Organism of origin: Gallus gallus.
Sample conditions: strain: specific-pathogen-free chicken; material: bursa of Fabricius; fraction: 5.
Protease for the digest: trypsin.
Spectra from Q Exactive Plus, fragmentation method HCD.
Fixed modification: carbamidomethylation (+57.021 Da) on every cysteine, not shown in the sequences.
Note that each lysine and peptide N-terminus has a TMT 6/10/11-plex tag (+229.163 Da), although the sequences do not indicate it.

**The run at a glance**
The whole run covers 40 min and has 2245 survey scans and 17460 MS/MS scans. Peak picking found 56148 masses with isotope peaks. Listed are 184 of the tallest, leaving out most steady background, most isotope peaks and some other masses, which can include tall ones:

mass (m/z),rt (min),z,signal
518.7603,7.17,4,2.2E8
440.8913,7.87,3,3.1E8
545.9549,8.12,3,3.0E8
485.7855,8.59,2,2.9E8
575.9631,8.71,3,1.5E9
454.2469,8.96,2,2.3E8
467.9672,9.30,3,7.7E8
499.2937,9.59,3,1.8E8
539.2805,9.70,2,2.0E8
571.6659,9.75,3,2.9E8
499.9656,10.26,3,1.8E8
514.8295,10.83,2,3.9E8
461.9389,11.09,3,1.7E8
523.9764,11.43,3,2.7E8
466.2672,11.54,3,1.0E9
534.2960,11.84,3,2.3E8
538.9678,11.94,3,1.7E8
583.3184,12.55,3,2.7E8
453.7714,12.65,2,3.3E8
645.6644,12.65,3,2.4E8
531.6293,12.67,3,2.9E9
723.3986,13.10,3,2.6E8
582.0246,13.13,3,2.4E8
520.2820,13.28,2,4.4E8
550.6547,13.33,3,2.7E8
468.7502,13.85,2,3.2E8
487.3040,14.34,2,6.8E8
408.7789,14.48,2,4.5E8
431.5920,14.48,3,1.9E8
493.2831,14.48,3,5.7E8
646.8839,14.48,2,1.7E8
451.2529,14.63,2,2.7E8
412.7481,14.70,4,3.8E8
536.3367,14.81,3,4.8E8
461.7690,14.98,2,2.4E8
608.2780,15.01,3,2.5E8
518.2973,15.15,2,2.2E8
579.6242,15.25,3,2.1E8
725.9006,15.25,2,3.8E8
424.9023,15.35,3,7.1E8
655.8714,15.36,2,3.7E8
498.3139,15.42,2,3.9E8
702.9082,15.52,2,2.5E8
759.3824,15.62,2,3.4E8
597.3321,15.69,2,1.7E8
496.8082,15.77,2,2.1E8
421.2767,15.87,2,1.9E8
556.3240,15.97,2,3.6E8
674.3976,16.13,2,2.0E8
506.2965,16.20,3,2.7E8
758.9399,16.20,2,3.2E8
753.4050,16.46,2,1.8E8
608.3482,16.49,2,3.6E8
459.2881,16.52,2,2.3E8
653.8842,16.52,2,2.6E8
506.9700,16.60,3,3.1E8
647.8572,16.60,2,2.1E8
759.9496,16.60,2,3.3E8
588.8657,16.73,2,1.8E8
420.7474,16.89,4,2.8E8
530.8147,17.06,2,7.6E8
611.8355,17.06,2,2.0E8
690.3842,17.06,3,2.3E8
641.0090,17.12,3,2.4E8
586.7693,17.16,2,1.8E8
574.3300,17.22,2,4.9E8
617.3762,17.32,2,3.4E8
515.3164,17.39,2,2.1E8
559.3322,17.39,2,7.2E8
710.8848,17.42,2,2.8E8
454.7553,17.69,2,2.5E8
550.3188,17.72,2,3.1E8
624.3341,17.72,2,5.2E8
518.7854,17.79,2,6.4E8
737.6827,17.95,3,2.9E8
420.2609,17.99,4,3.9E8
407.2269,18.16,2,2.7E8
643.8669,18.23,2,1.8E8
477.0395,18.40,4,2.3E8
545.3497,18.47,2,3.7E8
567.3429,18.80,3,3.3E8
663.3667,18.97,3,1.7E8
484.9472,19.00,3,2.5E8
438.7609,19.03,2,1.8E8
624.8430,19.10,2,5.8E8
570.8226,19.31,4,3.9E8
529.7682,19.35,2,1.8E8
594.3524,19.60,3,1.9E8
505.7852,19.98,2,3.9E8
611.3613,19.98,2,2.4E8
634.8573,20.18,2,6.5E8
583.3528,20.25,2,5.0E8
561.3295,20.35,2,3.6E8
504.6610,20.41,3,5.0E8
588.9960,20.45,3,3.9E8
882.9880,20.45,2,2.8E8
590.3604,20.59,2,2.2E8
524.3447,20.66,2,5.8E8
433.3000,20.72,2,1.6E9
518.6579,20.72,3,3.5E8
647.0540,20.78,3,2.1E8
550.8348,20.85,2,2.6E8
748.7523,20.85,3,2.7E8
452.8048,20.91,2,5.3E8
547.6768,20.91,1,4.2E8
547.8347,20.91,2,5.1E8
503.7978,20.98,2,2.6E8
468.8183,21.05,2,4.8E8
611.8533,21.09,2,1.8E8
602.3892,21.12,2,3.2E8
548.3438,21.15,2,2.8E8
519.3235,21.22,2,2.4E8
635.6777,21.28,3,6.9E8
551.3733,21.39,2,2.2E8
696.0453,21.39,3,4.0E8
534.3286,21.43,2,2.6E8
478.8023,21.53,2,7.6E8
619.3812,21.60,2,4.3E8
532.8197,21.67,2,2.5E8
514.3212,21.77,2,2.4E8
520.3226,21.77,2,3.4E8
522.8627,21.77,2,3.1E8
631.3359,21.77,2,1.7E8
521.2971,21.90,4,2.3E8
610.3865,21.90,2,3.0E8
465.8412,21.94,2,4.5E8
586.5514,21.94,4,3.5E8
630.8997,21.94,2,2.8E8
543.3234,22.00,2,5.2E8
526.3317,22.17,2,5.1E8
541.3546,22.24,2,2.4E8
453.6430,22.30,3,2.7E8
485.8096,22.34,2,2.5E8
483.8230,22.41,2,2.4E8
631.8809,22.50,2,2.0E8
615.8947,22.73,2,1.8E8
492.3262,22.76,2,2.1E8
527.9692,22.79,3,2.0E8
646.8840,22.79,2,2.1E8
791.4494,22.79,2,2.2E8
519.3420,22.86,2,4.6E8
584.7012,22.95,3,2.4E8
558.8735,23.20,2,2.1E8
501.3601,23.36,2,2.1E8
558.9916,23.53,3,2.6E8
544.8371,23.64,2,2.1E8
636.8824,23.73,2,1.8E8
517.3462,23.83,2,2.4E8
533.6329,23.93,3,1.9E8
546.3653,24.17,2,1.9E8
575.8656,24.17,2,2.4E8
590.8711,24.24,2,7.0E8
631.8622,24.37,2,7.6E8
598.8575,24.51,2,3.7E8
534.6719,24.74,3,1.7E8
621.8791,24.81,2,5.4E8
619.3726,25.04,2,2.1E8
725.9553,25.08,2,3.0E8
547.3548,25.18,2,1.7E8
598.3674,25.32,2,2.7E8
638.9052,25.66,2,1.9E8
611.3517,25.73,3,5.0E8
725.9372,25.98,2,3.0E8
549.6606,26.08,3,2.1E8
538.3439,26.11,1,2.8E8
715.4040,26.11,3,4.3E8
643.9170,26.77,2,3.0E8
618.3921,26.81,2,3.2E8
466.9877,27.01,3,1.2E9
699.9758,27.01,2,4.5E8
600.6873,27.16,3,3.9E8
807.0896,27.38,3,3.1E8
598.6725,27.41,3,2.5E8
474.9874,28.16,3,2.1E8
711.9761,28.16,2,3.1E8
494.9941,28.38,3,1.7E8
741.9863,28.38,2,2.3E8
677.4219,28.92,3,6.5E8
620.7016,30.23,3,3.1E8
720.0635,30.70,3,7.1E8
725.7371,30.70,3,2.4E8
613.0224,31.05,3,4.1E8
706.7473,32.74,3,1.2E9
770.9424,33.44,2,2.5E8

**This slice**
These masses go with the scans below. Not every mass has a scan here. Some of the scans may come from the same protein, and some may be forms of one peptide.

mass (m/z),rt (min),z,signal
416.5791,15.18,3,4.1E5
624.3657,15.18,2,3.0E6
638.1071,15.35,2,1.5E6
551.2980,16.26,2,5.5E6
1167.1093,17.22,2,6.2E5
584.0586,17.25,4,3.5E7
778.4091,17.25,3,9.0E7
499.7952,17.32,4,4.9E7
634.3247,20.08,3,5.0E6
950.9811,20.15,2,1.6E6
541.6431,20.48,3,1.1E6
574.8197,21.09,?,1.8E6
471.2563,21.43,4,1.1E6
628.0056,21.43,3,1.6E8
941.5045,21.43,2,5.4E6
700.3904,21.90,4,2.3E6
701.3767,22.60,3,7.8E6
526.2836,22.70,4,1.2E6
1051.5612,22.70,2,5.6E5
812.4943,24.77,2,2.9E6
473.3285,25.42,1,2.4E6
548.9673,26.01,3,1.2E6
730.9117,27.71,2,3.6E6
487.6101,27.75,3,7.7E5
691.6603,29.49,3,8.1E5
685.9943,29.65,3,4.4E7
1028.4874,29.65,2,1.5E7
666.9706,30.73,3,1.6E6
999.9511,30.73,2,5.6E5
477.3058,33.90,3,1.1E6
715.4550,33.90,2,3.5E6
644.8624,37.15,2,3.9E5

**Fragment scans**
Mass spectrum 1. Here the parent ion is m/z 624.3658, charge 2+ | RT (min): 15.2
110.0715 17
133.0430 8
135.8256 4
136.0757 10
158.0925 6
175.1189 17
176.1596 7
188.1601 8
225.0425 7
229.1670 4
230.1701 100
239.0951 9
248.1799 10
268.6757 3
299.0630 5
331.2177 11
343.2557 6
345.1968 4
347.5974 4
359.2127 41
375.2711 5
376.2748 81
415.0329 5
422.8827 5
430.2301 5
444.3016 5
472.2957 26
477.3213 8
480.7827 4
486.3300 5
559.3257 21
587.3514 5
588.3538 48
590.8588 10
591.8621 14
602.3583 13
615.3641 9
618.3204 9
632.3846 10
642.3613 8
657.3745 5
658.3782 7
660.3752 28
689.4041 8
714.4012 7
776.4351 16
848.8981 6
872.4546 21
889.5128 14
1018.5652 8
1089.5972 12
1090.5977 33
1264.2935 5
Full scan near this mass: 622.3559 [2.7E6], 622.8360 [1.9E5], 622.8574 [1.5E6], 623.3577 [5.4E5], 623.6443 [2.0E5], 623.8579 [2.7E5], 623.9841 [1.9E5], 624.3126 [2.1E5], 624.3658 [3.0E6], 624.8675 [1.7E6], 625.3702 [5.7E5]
Best match: ELSTPDK, 0.99
Protein: Pleckstrin homology domain containing A6 (PLEKHA6, A0A8V1A417)
Fragment assignments:
230.1701,intact tag
331.2177,a1
359.2127,b1
376.2748,y1
444.3016,a2
472.2957,b2
559.3257,b3
588.3538,y3
615.3641,prec-18(2+)
632.3846,a4
642.3613,b4-18
660.3752,b4
689.4041,y4
776.4351,y5
872.4546,b6
889.5128,y6

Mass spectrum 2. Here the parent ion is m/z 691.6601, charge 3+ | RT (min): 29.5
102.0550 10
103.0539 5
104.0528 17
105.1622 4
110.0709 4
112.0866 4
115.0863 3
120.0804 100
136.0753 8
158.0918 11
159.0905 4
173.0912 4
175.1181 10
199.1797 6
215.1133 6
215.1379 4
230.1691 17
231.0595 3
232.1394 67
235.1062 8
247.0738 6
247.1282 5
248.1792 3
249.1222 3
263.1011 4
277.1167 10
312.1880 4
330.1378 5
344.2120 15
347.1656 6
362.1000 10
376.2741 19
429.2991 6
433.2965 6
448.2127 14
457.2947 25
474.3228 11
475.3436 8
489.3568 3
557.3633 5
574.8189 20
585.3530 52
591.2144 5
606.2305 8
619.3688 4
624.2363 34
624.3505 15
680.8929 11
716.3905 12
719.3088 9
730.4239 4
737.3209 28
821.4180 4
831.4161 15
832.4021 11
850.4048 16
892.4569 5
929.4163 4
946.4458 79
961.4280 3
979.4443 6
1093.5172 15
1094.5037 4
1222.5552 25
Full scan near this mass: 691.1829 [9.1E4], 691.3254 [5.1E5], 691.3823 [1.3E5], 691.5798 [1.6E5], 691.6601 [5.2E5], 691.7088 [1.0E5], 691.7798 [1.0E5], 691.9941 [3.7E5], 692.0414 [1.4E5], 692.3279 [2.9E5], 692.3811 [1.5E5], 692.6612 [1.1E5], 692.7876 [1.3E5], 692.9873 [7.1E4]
Best match: NLQM[+15.9949]DDFELLCTDGR via the M+1 peak, 0.99
Protein: Ovotransferrin (P02789)
Fragment assignments:
102.0550,immonium E
104.0528,immonium M
112.0866,immonium R-17
120.0804,immonium F
158.0918,y1-17
175.1181,y1
215.1133,y2-17
230.1691,intact tag
231.0595,internal DD
232.1394,y2
235.1062,internal DF-28
249.1222,internal FE-28
263.1011,internal DF
277.1167,internal FE
330.1378,y3-17
344.2120,b1
347.1656,y3
429.2991,a2
448.2127,y4
457.2947,b2
557.3633,a3
585.3530,b3
591.2144,y5-17

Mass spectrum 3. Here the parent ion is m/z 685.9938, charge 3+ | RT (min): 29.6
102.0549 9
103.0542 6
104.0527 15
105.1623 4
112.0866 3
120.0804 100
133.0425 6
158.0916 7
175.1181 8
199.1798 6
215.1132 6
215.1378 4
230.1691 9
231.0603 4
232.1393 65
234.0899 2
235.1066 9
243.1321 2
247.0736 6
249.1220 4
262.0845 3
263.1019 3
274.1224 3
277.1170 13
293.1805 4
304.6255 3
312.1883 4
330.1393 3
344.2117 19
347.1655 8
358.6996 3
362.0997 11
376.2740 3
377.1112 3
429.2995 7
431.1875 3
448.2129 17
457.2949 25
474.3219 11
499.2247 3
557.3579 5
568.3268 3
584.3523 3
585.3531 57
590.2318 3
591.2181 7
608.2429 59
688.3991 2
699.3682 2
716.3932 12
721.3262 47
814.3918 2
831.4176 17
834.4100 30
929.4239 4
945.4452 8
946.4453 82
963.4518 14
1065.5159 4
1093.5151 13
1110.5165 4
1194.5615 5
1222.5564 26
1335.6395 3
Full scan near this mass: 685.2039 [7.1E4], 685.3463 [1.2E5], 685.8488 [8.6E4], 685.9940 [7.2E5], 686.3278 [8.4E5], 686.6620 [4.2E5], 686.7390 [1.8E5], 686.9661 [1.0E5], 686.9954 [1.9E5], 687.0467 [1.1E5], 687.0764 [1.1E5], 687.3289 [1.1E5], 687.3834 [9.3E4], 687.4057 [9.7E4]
Best match: NLQMDDFELLCTDGR, 0.99
Protein: Ovotransferrin (P02789)
Fragment assignments:
102.0549,immonium E
104.0527,immonium M
112.0866,immonium R-17
120.0804,immonium F
133.0425,immonium C(cam)
158.0916,y1-17
175.1181,y1
215.1132,y2-17
215.1378,internal EL-28
230.1691,intact tag
231.0603,internal DD
232.1393,y2
234.0899,internal CT-28
235.1066,internal DF-28
243.1321,internal EL
247.0736,internal MD
249.1220,internal FE-28
262.0845,internal CT
263.1019,internal DF
274.1224,internal LC
277.1170,internal FE
304.6255,y5(2+)
330.1393,y3-17
344.2117,b1
347.1655,y3
362.0997,internal MDD
377.1112,internal CTD
429.2995,a2
431.1875,y4-17
448.2129,y4
457.2949,b2
557.3579,a3
568.3268,b3-17
585.3531,b3
590.2318,y5-18
591.2181,y5-17
608.2429,y5
688.3991,a4
699.3682,b4-17
716.3932,b4
721.3262,y6
814.3918,b5-17
831.4176,b5
834.4100,y7
929.4239,b6-17
945.4452,y8-18
946.4453,b6
963.4518,y8
1065.5159,a7
1093.5151,b7
1110.5165,y9
1194.5615,a8
1222.5564,b8
1335.6395,b9

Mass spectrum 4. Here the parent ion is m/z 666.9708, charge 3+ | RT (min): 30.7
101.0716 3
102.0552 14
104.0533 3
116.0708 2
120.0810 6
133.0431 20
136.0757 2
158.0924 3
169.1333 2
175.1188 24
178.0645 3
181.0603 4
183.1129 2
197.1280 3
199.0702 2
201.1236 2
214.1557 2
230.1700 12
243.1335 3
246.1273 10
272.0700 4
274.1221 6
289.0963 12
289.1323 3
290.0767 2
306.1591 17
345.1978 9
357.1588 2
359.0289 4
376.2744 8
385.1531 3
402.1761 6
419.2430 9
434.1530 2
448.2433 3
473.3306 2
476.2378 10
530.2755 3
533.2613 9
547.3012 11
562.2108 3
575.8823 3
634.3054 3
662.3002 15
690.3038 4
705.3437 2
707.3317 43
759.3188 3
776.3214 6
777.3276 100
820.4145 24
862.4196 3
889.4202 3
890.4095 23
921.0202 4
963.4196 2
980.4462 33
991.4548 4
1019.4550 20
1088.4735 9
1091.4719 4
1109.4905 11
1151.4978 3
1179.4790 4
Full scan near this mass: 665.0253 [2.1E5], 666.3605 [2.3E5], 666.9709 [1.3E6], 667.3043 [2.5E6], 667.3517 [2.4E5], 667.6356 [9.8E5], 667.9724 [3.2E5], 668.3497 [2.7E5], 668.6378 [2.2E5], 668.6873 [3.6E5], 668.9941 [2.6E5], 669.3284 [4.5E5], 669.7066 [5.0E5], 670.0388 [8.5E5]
Best match: DMGEDLECLCQIMR, 0.99
Protein: Eukaryotic translation initiation factor 4 gamma 2 (NAT1, Q5KTT9)
Fragment assignments:
101.0716,immonium Q
102.0552,immonium E
104.0533,immonium M
133.0431,immonium C(cam)
158.0924,y1-17
175.1188,y1
230.1700,intact tag
243.1335,internal LE
246.1273,internal CL-28
274.1221,internal CL
289.0963,internal CQ
289.1323,y2-17
306.1591,y2
345.1978,b1
419.2430,y3
434.1530,internal CLC
448.2433,a2
476.2378,b2
530.2755,y4-17
533.2613,b3
547.3012,y4
562.2108,internal CLCQ
634.3054,a4
662.3002,b4
690.3038,y5-17
707.3317,y5
759.3188,b5-18
777.3276,b5
820.4145,y6
862.4196,a6
890.4095,b6
963.4196,y7-17
980.4462,y7
991.4548,a7
1019.4550,b7
1091.4719,y8-18
1109.4905,y8
1179.4790,b8

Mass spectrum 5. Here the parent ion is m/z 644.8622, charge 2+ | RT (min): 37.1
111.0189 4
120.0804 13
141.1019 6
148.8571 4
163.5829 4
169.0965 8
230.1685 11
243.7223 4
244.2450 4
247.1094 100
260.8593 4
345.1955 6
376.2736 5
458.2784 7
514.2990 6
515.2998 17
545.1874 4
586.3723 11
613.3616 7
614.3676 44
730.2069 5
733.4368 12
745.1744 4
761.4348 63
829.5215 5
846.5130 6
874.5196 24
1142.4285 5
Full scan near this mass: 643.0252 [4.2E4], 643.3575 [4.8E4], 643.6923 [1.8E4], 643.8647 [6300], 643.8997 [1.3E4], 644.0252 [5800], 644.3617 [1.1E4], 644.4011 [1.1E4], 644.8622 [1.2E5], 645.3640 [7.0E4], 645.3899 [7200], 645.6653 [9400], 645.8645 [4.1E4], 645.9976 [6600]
Best match: DLGVFIPAPM, 0.99
Protein: Eukaryotic translation initiation factor 4 gamma 2 (NAT1, Q5KTT9)
Fragment assignments:
120.0804,immonium F
141.1019,internal PA-28
169.0965,internal PA
230.1685,intact tag
247.1094,y2
345.1955,b1
458.2784,b2
515.2998,b3
586.3723,a4
614.3676,b4
733.4368,a5
761.4348,b5
874.5196,b6

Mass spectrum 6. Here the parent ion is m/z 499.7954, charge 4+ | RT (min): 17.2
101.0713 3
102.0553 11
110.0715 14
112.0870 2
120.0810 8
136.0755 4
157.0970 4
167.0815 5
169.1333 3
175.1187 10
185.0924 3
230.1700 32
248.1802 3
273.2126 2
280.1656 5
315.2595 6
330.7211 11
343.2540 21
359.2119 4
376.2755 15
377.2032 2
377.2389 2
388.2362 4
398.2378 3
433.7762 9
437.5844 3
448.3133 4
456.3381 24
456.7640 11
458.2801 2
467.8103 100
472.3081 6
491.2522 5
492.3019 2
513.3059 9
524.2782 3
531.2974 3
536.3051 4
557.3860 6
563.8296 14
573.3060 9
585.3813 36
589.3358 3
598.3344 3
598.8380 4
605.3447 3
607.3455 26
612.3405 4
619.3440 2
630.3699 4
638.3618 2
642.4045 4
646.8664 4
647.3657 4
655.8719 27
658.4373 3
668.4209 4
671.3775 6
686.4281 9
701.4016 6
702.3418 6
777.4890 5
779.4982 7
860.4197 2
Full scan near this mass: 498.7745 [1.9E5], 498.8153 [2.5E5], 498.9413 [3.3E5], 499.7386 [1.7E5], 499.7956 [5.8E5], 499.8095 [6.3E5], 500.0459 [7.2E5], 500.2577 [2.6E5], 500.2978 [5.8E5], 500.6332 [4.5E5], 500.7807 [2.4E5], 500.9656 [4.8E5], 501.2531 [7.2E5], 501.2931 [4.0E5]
Best match: LLETPSTLHDQKR, 0.99
Protein: Exocyst complex component 2 (EXOC2, F1P2A7)
Fragment assignments:
101.0713,immonium Q
102.0553,immonium E
110.0715,immonium H
112.0870,immonium R-17
157.0970,internal PS-28
167.0815,internal PS-18
175.1187,y1
185.0924,internal PS
230.1700,intact tag
315.2595,a1
330.7211,y3(2+)
343.2540,b1
388.2362,y4(2+)
437.5844,y9(3+)
456.3381,b2
456.7640,y5(2+)
513.3059,y6(2+)
557.3860,a3
563.8296,y7(2+)
585.3813,b3
598.3344,y8-18(2+)
598.8380,y8-17(2+)
607.3455,y8(2+)
646.8664,y9-18(2+)
647.3657,y9-18(2+) 13C
655.8719,y9(2+)
658.4373,a4
668.4209,b4-18
686.4281,b4

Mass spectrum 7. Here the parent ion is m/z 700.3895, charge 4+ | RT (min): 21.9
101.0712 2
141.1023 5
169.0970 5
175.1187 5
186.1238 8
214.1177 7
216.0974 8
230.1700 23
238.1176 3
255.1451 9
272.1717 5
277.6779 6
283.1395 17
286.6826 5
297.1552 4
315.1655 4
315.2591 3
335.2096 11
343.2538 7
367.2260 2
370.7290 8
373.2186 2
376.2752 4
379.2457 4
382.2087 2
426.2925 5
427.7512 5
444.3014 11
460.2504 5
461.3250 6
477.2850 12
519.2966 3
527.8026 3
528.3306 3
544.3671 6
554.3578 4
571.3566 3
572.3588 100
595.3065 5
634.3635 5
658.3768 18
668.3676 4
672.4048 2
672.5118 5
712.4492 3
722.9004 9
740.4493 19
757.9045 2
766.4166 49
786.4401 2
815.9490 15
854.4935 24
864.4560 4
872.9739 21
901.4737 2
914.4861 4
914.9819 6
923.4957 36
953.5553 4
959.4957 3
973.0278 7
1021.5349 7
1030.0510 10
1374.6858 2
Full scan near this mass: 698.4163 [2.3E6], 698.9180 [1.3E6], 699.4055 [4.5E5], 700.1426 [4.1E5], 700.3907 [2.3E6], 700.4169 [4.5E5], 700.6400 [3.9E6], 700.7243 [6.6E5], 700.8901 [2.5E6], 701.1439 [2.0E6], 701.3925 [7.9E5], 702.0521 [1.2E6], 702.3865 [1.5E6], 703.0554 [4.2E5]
Best match: no peptide assigned

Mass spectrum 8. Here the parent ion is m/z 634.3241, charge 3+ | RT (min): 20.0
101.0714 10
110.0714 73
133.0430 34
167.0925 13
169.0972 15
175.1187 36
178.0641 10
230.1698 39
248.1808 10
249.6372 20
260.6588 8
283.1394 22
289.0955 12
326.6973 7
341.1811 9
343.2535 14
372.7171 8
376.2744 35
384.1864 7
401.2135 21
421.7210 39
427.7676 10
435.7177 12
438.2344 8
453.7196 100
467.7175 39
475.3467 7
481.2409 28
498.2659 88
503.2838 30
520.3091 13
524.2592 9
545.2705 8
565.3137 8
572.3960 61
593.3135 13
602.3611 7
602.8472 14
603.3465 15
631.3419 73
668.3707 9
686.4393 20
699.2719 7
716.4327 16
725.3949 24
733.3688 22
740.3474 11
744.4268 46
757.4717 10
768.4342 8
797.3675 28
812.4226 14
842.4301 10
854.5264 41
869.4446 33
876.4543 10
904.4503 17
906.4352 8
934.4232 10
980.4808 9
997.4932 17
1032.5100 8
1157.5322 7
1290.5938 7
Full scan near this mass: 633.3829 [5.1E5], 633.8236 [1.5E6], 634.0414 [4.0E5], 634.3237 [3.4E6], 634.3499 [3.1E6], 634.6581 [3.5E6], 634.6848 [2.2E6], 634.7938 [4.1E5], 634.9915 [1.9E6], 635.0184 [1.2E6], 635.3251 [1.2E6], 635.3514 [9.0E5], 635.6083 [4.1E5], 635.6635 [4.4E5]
Best match: LCQLCQGSGGIPPER, 0.99
Protein: a variant or close relative of Ovotransferrin (P02789)
Fragment assignments:
101.0714,immonium Q
133.0430,immonium C(cam)
175.1187,y1
230.1698,intact tag
249.6372,y4(2+)
343.2535,b1
384.1864,y3-17
401.2135,y3
481.2409,y4-17
498.2659,y4
503.2838,b2
603.3465,a3
631.3419,b3
668.3707,y6
716.4327,a4
725.3949,y7
744.4268,b4
812.4226,y8
869.4446,y9
904.4503,b5
980.4808,y10-17
1032.5100,b6
1157.5322,y11

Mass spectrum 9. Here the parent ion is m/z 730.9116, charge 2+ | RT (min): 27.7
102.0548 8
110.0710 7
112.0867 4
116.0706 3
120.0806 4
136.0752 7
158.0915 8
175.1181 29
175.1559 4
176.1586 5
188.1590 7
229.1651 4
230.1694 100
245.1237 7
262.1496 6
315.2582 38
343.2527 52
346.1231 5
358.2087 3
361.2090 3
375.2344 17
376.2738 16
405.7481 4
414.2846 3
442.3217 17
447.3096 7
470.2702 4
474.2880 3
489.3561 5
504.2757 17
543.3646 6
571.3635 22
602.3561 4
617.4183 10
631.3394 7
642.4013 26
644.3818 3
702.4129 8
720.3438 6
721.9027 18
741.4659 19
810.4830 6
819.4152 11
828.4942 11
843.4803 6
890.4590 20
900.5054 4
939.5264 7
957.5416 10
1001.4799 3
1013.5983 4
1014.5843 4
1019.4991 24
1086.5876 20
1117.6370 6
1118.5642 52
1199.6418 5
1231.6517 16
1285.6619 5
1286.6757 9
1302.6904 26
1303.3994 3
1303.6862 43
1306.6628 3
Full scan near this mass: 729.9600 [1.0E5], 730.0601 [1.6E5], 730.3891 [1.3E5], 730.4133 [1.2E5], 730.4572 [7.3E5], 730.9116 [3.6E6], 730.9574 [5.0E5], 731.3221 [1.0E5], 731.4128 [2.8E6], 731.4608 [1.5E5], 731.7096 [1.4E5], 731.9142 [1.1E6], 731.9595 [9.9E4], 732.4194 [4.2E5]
Best match: IVEAVSEELSR, 0.99
Protein: Exocyst complex component 2 (EXOC2, F1P2A7)
Fragment assignments:
102.0548,immonium E
112.0867,immonium R-17
158.0915,y1-17
175.1181,y1
230.1694,intact tag
245.1237,y2-17
262.1496,y2
315.2582,a1
343.2527,b1
346.1231,internal SEE
358.2087,y3-17
375.2344,y3
442.3217,b2
504.2757,y4
543.3646,a3
571.3635,b3
642.4013,b4
720.3438,y6
721.9027,prec-18(2+)
741.4659,b5
810.4830,b6-18
819.4152,y7
828.4942,b6
890.4590,y8
939.5264,b7-18
957.5416,b7
1001.4799,y9-18
1019.4991,y9
1086.5876,b8
1118.5642,y10

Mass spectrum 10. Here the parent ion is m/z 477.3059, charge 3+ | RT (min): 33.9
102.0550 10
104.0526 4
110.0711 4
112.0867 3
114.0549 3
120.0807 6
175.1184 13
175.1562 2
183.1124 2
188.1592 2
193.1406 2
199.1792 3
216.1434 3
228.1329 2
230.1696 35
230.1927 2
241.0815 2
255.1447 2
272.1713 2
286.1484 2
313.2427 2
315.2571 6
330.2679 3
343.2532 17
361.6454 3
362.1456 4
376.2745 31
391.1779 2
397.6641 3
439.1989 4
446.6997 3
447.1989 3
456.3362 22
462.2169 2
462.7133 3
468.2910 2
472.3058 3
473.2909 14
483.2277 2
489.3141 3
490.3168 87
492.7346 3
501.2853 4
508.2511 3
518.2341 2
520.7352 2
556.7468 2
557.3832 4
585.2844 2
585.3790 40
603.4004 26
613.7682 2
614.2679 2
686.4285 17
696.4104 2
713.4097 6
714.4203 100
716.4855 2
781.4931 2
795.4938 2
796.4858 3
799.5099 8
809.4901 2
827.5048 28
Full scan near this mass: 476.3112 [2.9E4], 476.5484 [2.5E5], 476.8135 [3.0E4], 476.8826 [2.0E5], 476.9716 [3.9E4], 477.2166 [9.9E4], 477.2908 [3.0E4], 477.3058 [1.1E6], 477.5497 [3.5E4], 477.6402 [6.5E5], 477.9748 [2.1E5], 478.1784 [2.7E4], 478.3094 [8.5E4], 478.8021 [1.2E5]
Best match: LLEELLNK, 0.99
Protein: Exocyst complex component 2 (EXOC2, F1P2A7)
Fragment assignments:
102.0550,immonium E
228.1329,internal LN
230.1696,intact tag
315.2571,a1
343.2532,b1
376.2745,y1
456.3362,b2
472.3058,y2-18
473.2909,y2-17
490.3168,y2
557.3832,a3
585.3790,b3
603.4004,y3
686.4285,a4
696.4104,b4-18
714.4203,b4
716.4855,y4
799.5099,a5
809.4901,b5-18
827.5048,b5

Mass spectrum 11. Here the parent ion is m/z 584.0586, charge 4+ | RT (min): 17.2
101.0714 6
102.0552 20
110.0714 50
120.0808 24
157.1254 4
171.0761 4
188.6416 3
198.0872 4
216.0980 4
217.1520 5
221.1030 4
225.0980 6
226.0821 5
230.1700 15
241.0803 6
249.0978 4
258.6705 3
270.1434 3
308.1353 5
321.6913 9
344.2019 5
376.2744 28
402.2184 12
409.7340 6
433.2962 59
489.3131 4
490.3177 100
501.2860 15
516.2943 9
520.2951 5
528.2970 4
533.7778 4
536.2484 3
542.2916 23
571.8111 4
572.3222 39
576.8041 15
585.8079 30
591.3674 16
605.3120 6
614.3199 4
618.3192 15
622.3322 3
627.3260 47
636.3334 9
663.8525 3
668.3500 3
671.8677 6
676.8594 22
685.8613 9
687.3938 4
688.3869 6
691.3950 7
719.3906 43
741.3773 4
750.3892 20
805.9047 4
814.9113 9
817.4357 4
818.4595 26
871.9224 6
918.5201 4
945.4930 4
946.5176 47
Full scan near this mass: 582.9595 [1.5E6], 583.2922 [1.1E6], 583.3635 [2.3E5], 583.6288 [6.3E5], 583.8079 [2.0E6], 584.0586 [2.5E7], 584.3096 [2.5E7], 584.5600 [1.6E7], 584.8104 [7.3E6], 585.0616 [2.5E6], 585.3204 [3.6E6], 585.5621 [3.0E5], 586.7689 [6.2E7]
Best match: GDVAFVQHSTVEENTGGK, 0.99
Protein: a variant or close relative of Ovotransferrin (P02789)
Fragment assignments:
101.0714,immonium Q
102.0552,immonium E
110.0714,immonium H
120.0808,immonium F
188.6416,y1(2+)
198.0872,internal NT-18
216.0980,internal NT
217.1520,y2(2+)
225.0980,internal HS
230.1700,intact tag
344.2019,y5-18(2+)
376.2744,y1
402.2184,b2
433.2962,y2
490.3177,y3
501.2860,b3
533.7778,b8-17(2+)
542.2916,b8(2+)
572.3222,b4
576.8041,b9-18(2+)
585.8079,b9(2+)
591.3674,y4
627.3260,b10-18(2+)
636.3334,b10(2+)
676.8594,b11-18(2+)
685.8613,b11(2+)
687.3938,y5-18
688.3869,y5-17
691.3950,a5
719.3906,b5
741.3773,b12-18(2+)
750.3892,b12(2+)
805.9047,b13-18(2+)
814.9113,b13(2+)
818.4595,b6
871.9224,b14(2+)
918.5201,a7
946.5176,b7

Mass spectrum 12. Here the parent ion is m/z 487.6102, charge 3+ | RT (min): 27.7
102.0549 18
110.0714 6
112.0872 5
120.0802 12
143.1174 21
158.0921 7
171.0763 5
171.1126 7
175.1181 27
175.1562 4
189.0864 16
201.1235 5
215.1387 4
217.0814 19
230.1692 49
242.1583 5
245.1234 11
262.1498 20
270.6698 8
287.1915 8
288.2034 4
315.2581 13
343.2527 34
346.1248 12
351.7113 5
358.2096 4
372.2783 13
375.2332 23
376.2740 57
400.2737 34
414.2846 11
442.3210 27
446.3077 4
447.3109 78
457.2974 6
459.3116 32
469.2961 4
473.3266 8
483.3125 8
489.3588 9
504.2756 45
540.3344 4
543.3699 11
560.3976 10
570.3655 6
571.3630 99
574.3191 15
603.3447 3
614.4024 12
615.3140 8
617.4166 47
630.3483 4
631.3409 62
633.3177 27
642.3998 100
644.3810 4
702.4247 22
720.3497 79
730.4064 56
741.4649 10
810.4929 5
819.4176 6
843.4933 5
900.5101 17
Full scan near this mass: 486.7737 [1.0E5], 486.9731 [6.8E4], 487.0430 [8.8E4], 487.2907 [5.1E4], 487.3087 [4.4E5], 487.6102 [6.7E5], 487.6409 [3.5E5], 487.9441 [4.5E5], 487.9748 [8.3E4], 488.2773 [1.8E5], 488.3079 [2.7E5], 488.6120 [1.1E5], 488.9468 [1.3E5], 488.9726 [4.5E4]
Same neutral mass as scan 9, in a different charge state and at about the same time. The peaks in common include scan 9's b4, b5, y1, y2, y3, y4, y6 and y7.
Best match: IVEAVSEELSR, 0.99
Protein: Exocyst complex component 2 (EXOC2, F1P2A7)
Fragment assignments:
102.0549,immonium E
112.0872,immonium R-17
143.1174,internal AV-28
158.0921,y1-17
171.1126,internal AV
175.1181,y1
189.0864,internal SE-28
201.1235,internal LS
217.0814,internal SE
230.1692,intact tag
245.1234,y2-17
262.1498,y2
315.2581,a1
343.2527,b1
346.1248,internal SEE
358.2096,y3-17
375.2332,y3
442.3210,b2
504.2756,y4
543.3699,a3
571.3630,b3
614.4024,a4
633.3177,y5
642.3998,b4
720.3497,y6
741.4649,b5
810.4929,b6-18
819.4176,y7

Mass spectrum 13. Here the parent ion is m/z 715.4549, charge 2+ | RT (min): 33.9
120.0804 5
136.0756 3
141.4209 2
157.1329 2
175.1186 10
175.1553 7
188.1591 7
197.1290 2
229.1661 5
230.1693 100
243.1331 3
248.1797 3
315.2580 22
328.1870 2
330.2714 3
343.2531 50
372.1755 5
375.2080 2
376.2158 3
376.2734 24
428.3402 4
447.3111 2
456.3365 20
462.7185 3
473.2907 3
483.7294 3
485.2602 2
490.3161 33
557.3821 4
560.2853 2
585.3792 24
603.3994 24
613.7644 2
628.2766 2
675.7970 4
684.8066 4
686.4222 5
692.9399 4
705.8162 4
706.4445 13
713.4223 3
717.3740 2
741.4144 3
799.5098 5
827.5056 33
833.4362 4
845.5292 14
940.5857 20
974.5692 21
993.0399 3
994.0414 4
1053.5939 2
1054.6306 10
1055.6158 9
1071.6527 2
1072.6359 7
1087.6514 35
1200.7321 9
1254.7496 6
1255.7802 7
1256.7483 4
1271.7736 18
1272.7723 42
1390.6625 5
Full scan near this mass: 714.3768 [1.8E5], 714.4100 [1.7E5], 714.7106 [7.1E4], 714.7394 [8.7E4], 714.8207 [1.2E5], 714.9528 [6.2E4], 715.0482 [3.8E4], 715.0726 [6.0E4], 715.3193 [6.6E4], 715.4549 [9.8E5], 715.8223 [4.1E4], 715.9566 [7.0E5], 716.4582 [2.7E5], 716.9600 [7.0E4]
The same neutral mass as scan 10, in a different charge state and at about the same time. Shared peaks include that scan's b1, b2, b3, b5, y1, y2 and y3.
Best match: LLEELLNK, 0.98
Protein: Exocyst complex component 2 (EXOC2, F1P2A7)
Fragment assignments:
230.1693,intact tag
243.1331,internal LE
315.2580,a1
343.2531,b1
372.1755,internal LEE
376.2734,y1
428.3402,a2
456.3365,b2
473.2907,y2-17
485.2602,internal LEEL
490.3161,y2
557.3821,a3
585.3792,b3
603.3994,y3
706.4445,prec-18(2+)
799.5098,a5
827.5056,b5
845.5292,y5
940.5857,b6
974.5692,y6
1054.6306,b7
1087.6514,y7

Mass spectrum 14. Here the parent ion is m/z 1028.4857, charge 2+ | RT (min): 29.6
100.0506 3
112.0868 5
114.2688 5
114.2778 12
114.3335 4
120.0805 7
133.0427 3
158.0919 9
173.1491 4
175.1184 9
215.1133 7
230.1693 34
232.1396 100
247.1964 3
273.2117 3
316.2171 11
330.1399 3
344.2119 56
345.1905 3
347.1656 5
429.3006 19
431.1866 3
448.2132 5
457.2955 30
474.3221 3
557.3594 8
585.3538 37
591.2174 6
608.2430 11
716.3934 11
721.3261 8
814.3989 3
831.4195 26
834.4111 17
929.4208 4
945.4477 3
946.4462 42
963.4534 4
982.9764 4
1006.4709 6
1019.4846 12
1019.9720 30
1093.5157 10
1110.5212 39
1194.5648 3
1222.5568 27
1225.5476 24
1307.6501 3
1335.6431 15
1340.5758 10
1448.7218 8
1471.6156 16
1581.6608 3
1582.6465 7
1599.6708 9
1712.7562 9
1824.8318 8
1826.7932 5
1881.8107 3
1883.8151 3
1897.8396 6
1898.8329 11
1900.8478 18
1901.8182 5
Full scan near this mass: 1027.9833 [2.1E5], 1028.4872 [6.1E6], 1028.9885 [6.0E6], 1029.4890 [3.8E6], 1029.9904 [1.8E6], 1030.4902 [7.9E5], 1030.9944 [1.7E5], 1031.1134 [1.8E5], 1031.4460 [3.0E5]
Same neutral mass as scan 3, at another charge and at about the same time. Shared peaks include scan 3's y2, y3, y4, y5, y6, y7, y8 and y9.
Best match: NLQMDDFELLCTDGR, 0.99
Protein: Ovotransferrin (P02789)
Fragment assignments:
112.0868,immonium R-17
120.0805,immonium F
133.0427,immonium C(cam)
158.0919,y1-17
175.1184,y1
215.1133,y2-17
230.1693,intact tag
232.1396,y2
316.2171,a1
330.1399,y3-17
344.2119,b1
347.1656,y3
429.3006,a2
431.1866,y4-17
448.2132,y4
457.2955,b2
557.3594,a3
585.3538,b3
591.2174,y5-17
608.2430,y5
716.3934,b4
721.3261,y6
814.3989,b5-17
831.4195,b5
834.4111,y7
929.4208,b6-17
945.4477,y8-18
946.4462,b6
963.4534,y8
1019.4846,prec-18(2+)
1019.9720,prec-17(2+)
1093.5157,b7
1110.5212,y9
1194.5648,a8
1222.5568,b8
1225.5476,y10
1307.6501,a9
1335.6431,b9
1340.5758,y11
1448.7218,b10
1471.6156,y12
1581.6608,y13-18
1582.6465,y13-17
1599.6708,y13
1712.7562,y14
1824.8318,b13

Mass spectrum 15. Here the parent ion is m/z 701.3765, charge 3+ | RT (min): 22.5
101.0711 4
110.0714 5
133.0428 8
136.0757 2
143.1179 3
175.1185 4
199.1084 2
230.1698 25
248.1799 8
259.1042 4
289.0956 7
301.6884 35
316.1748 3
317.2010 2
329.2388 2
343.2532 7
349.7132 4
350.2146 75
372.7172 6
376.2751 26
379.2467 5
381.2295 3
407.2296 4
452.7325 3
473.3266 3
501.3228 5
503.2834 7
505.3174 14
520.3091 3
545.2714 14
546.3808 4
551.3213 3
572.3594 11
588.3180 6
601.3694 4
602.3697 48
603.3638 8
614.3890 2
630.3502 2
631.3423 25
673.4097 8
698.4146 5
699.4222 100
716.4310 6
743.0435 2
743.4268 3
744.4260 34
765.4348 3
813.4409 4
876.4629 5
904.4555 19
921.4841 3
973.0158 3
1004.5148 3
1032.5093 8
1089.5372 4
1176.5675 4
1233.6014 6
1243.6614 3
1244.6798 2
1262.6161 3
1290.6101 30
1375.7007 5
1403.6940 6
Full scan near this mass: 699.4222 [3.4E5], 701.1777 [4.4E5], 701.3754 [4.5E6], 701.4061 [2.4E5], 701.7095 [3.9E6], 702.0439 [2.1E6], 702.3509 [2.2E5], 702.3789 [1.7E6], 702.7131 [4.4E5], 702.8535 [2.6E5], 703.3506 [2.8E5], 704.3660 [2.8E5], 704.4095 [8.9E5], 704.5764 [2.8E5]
Best match: LCQLCQGSGGIPPEK, 0.99
Protein: Ovotransferrin (P02789)
Fragment assignments:
101.0711,immonium Q
133.0428,immonium C(cam)
230.1698,intact tag
259.1042,internal GSGG
289.0956,internal CQ
301.6884,y3(2+)
343.2532,b1
350.2146,y4(2+)
376.2751,y1
503.2834,b2
505.3174,y2
602.3697,y3
631.3423,b3
699.4222,y4
716.4310,a4
744.4260,b4
876.4629,a5
904.4555,b5
1004.5148,a6
1032.5093,b6
1089.5372,b7
1176.5675,b8
1262.6161,a10
1290.6101,b10
1375.7007,a11
1403.6940,b11

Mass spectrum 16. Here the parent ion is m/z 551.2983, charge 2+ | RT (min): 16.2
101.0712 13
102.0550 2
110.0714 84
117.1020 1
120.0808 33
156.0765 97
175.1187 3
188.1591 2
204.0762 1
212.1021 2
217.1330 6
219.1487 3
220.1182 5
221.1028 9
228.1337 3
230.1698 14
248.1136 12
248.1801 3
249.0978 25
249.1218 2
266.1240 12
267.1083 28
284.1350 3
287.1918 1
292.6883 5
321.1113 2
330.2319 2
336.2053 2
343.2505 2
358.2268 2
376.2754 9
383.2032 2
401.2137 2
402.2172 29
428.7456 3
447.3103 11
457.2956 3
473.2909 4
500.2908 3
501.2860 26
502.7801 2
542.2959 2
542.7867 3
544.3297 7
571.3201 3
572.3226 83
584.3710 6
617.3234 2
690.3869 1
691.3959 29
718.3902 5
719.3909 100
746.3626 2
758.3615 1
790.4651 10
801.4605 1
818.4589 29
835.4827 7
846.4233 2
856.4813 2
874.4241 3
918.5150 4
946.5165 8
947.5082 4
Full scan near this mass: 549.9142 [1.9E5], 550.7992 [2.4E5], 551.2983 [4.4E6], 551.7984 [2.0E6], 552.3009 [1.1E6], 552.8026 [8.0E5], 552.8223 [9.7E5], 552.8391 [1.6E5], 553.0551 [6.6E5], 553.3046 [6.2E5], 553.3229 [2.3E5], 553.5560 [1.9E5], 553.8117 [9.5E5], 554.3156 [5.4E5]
Relative to scan 11, the neutral mass is about 1231.62 Da lighter. Recurring here: scan 11's b2, b3, b4, b5, b6 and b7.
Best match: GDVAFVQH, 0.99
Protein: a variant or close relative of Ovotransferrin (P02789)
Fragment assignments:
101.0712,immonium Q
110.0714,immonium H
120.0808,immonium F
156.0765,y1
228.1337,internal VQ
230.1698,intact tag
266.1240,y2-18
267.1083,y2-17
284.1350,y2
287.1918,b1
383.2032,y3
402.2172,b2
473.2909,a3
501.2860,b3
542.2959,prec-18(2+)
542.7867,prec-17(2+)
544.3297,a4
572.3226,b4
691.3959,a5
719.3909,b5
790.4651,a6
818.4589,b6
946.5165,b7

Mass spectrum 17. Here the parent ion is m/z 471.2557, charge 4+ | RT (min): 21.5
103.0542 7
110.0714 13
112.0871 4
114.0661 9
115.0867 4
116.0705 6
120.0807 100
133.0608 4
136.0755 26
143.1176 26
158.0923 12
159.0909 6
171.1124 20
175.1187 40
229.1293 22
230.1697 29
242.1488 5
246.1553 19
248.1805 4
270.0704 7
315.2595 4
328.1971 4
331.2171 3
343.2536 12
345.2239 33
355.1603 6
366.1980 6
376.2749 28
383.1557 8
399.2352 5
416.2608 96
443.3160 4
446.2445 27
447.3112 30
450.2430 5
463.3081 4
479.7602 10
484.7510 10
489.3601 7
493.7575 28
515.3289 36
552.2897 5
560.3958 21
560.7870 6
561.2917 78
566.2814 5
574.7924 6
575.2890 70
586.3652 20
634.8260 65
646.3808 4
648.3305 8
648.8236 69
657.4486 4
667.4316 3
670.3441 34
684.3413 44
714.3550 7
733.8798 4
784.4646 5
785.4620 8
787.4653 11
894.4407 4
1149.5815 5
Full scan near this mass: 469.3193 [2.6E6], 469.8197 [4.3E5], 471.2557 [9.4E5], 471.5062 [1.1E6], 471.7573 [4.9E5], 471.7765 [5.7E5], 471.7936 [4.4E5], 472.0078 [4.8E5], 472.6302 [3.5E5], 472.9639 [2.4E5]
Best match: TDERPASYFAVAVAR, 0.99
Protein: Ovotransferrin (P02789)
Fragment assignments:
112.0871,immonium R-17
120.0807,immonium F
136.0755,immonium Y
143.1176,internal AV-28
158.0923,y1-17
171.1124,internal AV
175.1187,y1
229.1293,y2-17
230.1697,intact tag
242.1488,internal AVA
246.1553,y2
328.1971,y3-17
331.2171,b1
345.2239,y3
366.1980,b4(2+)
399.2352,y4-17
416.2608,y4
446.2445,b2
450.2430,b6(2+)
484.7510,b7-18(2+)
493.7575,b7(2+)
515.3289,y5
566.2814,b8-18(2+)
575.2890,b3
586.3652,y6
648.8236,b9(2+)
684.3413,b10(2+)
714.3550,b4-17
733.8798,b11(2+)
1149.5815,b8

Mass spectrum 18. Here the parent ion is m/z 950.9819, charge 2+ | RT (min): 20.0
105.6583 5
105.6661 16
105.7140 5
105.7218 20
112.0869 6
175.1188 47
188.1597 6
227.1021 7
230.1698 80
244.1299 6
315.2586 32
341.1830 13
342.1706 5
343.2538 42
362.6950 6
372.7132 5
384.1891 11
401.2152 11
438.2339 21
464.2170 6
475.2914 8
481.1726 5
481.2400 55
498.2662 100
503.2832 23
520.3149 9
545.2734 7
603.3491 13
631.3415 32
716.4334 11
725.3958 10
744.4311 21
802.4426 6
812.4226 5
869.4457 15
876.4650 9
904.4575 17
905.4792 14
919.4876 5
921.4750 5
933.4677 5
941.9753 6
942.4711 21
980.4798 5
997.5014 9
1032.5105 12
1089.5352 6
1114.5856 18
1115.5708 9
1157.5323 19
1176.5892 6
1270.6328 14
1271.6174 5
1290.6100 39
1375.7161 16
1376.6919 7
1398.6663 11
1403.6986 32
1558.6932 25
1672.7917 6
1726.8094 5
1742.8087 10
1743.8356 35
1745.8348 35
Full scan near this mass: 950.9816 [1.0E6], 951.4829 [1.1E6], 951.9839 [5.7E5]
Same neutral mass as scan 8, at another charge and at about the same time. The peaks in common include that scan's b6, y1, y3, y4, y7, y8, y9 and y11.
Best match: LCQLCQGSGGIPPER, 0.99
Protein: a variant or close relative of Ovotransferrin (P02789)
Fragment assignments:
112.0869,immonium R-17
175.1188,y1
227.1021,internal PE
230.1698,intact tag
315.2586,a1
343.2538,b1
384.1891,y3-17
401.2152,y3
475.2914,a2
481.2400,y4-17
498.2662,y4
503.2832,b2
603.3491,a3
631.3415,b3
716.4334,a4
725.3958,y7
744.4311,b4
812.4226,y8
869.4457,y9
876.4650,a5
904.4575,b5
941.9753,prec-18(2+)
942.4711,prec-17(2+)
980.4798,y10-17
997.5014,y10
1032.5105,b6
1089.5352,b7
1157.5323,y11
1270.6328,y12
1290.6100,b10
1398.6663,y13
1403.6986,b11
1558.6932,y14

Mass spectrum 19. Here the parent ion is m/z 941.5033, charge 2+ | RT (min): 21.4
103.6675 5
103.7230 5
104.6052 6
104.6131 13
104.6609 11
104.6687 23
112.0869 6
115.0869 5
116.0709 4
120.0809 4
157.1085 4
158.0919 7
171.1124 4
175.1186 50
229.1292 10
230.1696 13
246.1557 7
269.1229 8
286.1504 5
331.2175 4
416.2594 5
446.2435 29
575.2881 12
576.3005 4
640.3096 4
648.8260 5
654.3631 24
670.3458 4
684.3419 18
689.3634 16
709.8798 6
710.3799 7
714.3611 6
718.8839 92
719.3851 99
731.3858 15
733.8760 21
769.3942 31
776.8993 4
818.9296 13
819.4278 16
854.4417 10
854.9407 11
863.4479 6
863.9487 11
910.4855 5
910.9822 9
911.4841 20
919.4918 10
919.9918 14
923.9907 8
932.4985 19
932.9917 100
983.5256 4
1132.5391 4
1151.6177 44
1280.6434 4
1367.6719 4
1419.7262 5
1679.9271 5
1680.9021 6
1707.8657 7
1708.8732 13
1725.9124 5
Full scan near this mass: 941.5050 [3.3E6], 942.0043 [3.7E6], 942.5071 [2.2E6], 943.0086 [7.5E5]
The same neutral mass as scan 17, in a different charge state and at about the same time. The peaks in common include that scan's b2, b3, b9(2+), b10(2+), b11(2+), y1, y2 and y4.
Best match: TDERPASYFAVAVAR, 0.99
Protein: Ovotransferrin (P02789)
Fragment assignments:
112.0869,immonium R-17
120.0809,immonium F
157.1085,y1-18
158.0919,y1-17
171.1124,internal AV
175.1186,y1
229.1292,y2-17
230.1696,intact tag
246.1557,y2
286.1504,internal ER
331.2175,b1
416.2594,y4
446.2435,b2
575.2881,b3
640.3096,b9-17(2+)
648.8260,b9(2+)
654.3631,y12(2+)
684.3419,b10(2+)
709.8798,y13-18(2+)
710.3799,y13-18(2+) 13C
714.3611,b4-17
718.8839,y13(2+)
719.3851,y13(2+) 13C
731.3858,b4
733.8760,b11(2+)
769.3942,b12(2+)
818.9296,b13(2+)
819.4278,b13(2+) 13C
854.4417,b14(2+)
854.9407,b14(2+) 13C
932.4985,prec-18(2+)
932.9917,prec-17(2+)
983.5256,y9
1132.5391,b8-17
1151.6177,y11
1367.6719,b10
1419.7262,y13-17

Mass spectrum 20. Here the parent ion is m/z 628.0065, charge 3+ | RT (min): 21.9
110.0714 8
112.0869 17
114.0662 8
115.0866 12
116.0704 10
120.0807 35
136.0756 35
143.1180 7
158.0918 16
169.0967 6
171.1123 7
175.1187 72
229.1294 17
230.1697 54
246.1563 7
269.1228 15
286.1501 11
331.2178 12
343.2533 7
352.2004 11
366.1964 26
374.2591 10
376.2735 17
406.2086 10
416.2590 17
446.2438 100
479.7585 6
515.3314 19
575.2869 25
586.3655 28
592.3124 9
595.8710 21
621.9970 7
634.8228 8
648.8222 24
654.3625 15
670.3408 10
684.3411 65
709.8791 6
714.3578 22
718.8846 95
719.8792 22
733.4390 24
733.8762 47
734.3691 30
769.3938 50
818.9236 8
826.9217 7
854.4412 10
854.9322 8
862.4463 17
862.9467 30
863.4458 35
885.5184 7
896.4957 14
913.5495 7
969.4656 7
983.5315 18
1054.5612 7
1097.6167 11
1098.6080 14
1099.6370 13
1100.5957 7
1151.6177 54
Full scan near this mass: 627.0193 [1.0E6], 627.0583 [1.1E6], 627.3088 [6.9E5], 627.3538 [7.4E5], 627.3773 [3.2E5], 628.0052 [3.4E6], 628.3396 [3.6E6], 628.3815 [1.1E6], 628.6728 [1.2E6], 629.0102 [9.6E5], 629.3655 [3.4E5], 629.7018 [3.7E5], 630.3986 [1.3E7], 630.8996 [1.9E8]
The same neutral mass as scan 17, at another charge and at about the same time. Recurring here: scan 17's b9(2+), b10(2+), b11(2+), y1, y2, y4, y5 and y6.
Best match: TDERPASYFAVAVAR, 0.99
Protein: Ovotransferrin (P02789)
Fragment assignments:
112.0869,immonium R-17
120.0807,immonium F
136.0756,immonium Y
143.1180,internal AV-28
158.0918,y1-17
169.0967,internal PA
171.1123,internal AV
175.1187,y1
229.1294,y2-17
230.1697,intact tag
246.1563,y2
286.1501,internal ER
331.2178,b1
366.1964,b4(2+)
406.2086,b5-17(2+)
416.2590,y4
446.2438,b2
515.3314,y5
575.2869,b3
586.3655,y6
621.9970,prec-18(3+)
648.8222,b9(2+)
654.3625,y12(2+)
684.3411,b10(2+)
709.8791,y13-18(2+)
714.3578,b4-17
718.8846,y13(2+)
733.4390,y7
733.8762,b11(2+)
769.3938,b12(2+)
818.9236,b13(2+)
854.4412,b14(2+)
896.4957,y8
983.5315,y9
1054.5612,y10
1151.6177,y11

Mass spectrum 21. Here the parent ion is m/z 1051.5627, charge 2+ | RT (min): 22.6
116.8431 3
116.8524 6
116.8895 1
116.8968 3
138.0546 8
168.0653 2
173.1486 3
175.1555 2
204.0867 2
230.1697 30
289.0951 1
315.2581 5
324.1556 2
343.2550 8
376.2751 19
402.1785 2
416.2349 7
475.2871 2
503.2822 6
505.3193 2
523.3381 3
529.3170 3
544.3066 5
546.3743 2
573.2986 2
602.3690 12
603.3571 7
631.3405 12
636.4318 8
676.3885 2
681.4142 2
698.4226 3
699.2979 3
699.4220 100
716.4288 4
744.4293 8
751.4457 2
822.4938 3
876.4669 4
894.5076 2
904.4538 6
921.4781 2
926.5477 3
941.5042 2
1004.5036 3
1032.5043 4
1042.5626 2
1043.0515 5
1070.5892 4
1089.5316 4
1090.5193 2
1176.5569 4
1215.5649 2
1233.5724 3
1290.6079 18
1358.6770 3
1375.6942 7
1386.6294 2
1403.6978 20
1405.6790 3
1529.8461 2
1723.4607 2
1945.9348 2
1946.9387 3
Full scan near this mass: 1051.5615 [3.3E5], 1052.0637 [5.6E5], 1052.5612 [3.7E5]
The same neutral mass as scan 15, in a different charge state and at about the same time. The peaks in common include that scan's b7, b8, b10, b11, y1, y2, y3 and y4.
Best match: LCQLCQGSGGIPPEK, 0.99
Protein: Ovotransferrin (P02789)
Fragment assignments:
230.1697,intact tag
289.0951,internal CQ
315.2581,a1
324.1556,internal PPE
343.2550,b1
376.2751,y1
402.1785,internal CQL
475.2871,a2
503.2822,b2
505.3193,y2
602.3690,y3
603.3571,a3
631.3405,b3
681.4142,y4-18
699.4220,y4
716.4288,a4
744.4293,b4
904.4538,b5
926.5477,y7
1032.5043,b6
1042.5626,prec-18(2+)
1043.0515,prec-17(2+)
1070.5892,y9
1089.5316,b7
1176.5569,b8
1215.5649,b9-18
1233.5724,b9
1290.6079,b10
1358.6770,y11
1375.6942,a11
1403.6978,b11

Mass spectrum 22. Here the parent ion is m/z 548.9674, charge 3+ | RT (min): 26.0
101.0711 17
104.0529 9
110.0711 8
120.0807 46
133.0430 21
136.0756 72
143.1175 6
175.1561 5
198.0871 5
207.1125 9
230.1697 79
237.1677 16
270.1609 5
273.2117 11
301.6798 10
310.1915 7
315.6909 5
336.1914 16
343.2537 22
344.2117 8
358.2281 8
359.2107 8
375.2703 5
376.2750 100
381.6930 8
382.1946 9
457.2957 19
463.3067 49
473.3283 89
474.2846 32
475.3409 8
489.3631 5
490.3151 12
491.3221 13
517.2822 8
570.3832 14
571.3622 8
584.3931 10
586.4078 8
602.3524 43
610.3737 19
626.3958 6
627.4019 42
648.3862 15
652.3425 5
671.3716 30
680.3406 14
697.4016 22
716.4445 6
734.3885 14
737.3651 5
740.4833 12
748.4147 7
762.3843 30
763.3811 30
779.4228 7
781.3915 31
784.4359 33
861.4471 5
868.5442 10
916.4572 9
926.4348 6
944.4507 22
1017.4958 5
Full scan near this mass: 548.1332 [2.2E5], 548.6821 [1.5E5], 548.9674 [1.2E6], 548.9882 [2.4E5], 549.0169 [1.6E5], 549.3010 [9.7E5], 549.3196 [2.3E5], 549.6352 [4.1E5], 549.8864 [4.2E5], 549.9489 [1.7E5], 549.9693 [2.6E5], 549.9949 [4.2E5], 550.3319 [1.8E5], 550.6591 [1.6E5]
Best match: LMQCVSSFSK, 0.99
Protein: Exocyst complex component 2 (EXOC2, F1P2A7)
Fragment assignments:
101.0711,immonium Q
104.0529,immonium M
120.0807,immonium F
133.0430,immonium C(cam)
230.1697,intact tag
343.2537,b1
376.2750,y1
463.3067,y2
602.3524,b3
610.3737,y3
697.4016,y4
734.3885,a4
762.3843,b4
784.4359,y5
861.4471,b5
1017.4958,b7-18
Probably mixed in: NIIGLQMGTNK, 3+, precursor 549.66. Ions: b2 457.2957, y2 490.3151, b3 570.3832, b4 627.4019, y4 648.3862, b5 740.4833, y5 779.4228, b6 868.5442

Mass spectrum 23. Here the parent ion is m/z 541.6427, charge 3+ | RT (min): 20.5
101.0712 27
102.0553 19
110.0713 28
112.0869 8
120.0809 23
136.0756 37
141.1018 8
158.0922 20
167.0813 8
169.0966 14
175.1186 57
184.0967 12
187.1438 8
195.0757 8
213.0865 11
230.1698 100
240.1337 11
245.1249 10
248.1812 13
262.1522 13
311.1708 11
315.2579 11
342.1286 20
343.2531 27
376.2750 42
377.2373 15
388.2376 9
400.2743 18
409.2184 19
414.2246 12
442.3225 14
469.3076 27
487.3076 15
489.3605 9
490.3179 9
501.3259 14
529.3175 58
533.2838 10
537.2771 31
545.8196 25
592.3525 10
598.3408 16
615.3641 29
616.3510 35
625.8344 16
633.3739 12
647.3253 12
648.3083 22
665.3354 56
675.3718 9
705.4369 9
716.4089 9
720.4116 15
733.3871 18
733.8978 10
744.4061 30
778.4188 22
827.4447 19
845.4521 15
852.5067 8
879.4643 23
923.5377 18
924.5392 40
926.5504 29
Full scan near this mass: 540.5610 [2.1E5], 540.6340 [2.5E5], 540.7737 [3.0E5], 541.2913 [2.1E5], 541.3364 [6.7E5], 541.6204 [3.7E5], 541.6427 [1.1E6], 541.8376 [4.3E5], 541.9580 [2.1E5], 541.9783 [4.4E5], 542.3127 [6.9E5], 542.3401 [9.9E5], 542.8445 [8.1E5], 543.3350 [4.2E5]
Best match: no peptide assigned
Part of the spectrum fits: LGESQTLQQFSR, 3+, precursor 541.63. Ions: y1 175.1186, y2 262.1522, b2 400.2743, y3 409.2184, b3 529.3175, y4 537.2771, b4 616.3510, y5 665.3354, b5 744.4061, y6 778.4188, b6 845.4521, y7 879.4643

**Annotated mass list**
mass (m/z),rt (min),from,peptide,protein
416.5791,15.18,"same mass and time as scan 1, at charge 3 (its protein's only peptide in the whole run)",ELSTPDK,PLEKHA6 (rests on one peptide)
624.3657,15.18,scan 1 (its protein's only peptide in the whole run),ELSTPDK,PLEKHA6 (rests on one peptide)
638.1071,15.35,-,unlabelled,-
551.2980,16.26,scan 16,GDVAFVQH,a variant or close relative of Ovotransferrin (P02789)
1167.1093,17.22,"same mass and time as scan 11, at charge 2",GDVAFVQHSTVEENTGGK,a variant or close relative of Ovotransferrin (P02789)
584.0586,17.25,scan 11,GDVAFVQHSTVEENTGGK,a variant or close relative of Ovotransferrin (P02789)
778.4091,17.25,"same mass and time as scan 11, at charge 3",GDVAFVQHSTVEENTGGK,a variant or close relative of Ovotransferrin (P02789)
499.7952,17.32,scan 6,LLETPSTLHDQKR,EXOC2
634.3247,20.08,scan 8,LCQLCQGSGGIPPER,a variant or close relative of Ovotransferrin (P02789)
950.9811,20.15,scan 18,LCQLCQGSGGIPPER,a variant or close relative of Ovotransferrin (P02789)
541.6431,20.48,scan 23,unlabelled,-
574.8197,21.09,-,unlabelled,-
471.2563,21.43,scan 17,TDERPASYFAVAVAR,Ovotransferrin (P02789)
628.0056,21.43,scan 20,TDERPASYFAVAVAR,Ovotransferrin (P02789)
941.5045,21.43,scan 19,TDERPASYFAVAVAR,Ovotransferrin (P02789)
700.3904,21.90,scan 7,unlabelled,-
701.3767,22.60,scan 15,LCQLCQGSGGIPPEK,Ovotransferrin (P02789)
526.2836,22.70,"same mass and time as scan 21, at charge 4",LCQLCQGSGGIPPEK,Ovotransferrin (P02789)
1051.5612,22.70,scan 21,LCQLCQGSGGIPPEK,Ovotransferrin (P02789)
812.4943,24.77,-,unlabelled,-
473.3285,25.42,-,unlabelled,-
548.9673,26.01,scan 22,LMQCVSSFSK,EXOC2
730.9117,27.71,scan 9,IVEAVSEELSR,EXOC2
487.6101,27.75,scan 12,IVEAVSEELSR,EXOC2
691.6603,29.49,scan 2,NLQM[+15.9949]DDFELLCTDGR via the M+1 peak,Ovotransferrin (P02789)
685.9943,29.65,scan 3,NLQMDDFELLCTDGR,Ovotransferrin (P02789)
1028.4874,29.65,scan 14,NLQMDDFELLCTDGR,Ovotransferrin (P02789)
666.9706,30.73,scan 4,DMGEDLECLCQIMR,NAT1
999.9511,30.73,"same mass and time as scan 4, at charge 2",DMGEDLECLCQIMR,NAT1
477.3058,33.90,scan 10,LLEELLNK,EXOC2
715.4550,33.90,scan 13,LLEELLNK,EXOC2
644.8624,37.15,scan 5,DLGVFIPAPM,NAT1

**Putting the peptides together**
- Scans 2, 3, 8, 11, 14, 15, 16, 17, 18, 19, 20 and 21: 6 peptides of Ovotransferrin (P02789) or of its close relatives.
- Scans 4 and 5: 2 peptides of Eukaryotic translation initiation factor 4 gamma 2 (NAT1, Q5KTT9). These scans cover residues 241-254 and 328-337 of its 864 residues.
- Scans 6, 9, 10, 12, 13 and 22: 4 peptides of Exocyst complex component 2 (EXOC2, F1P2A7). These scans cover residues 343-355, 829-849 and 896-903 of its 925 residues.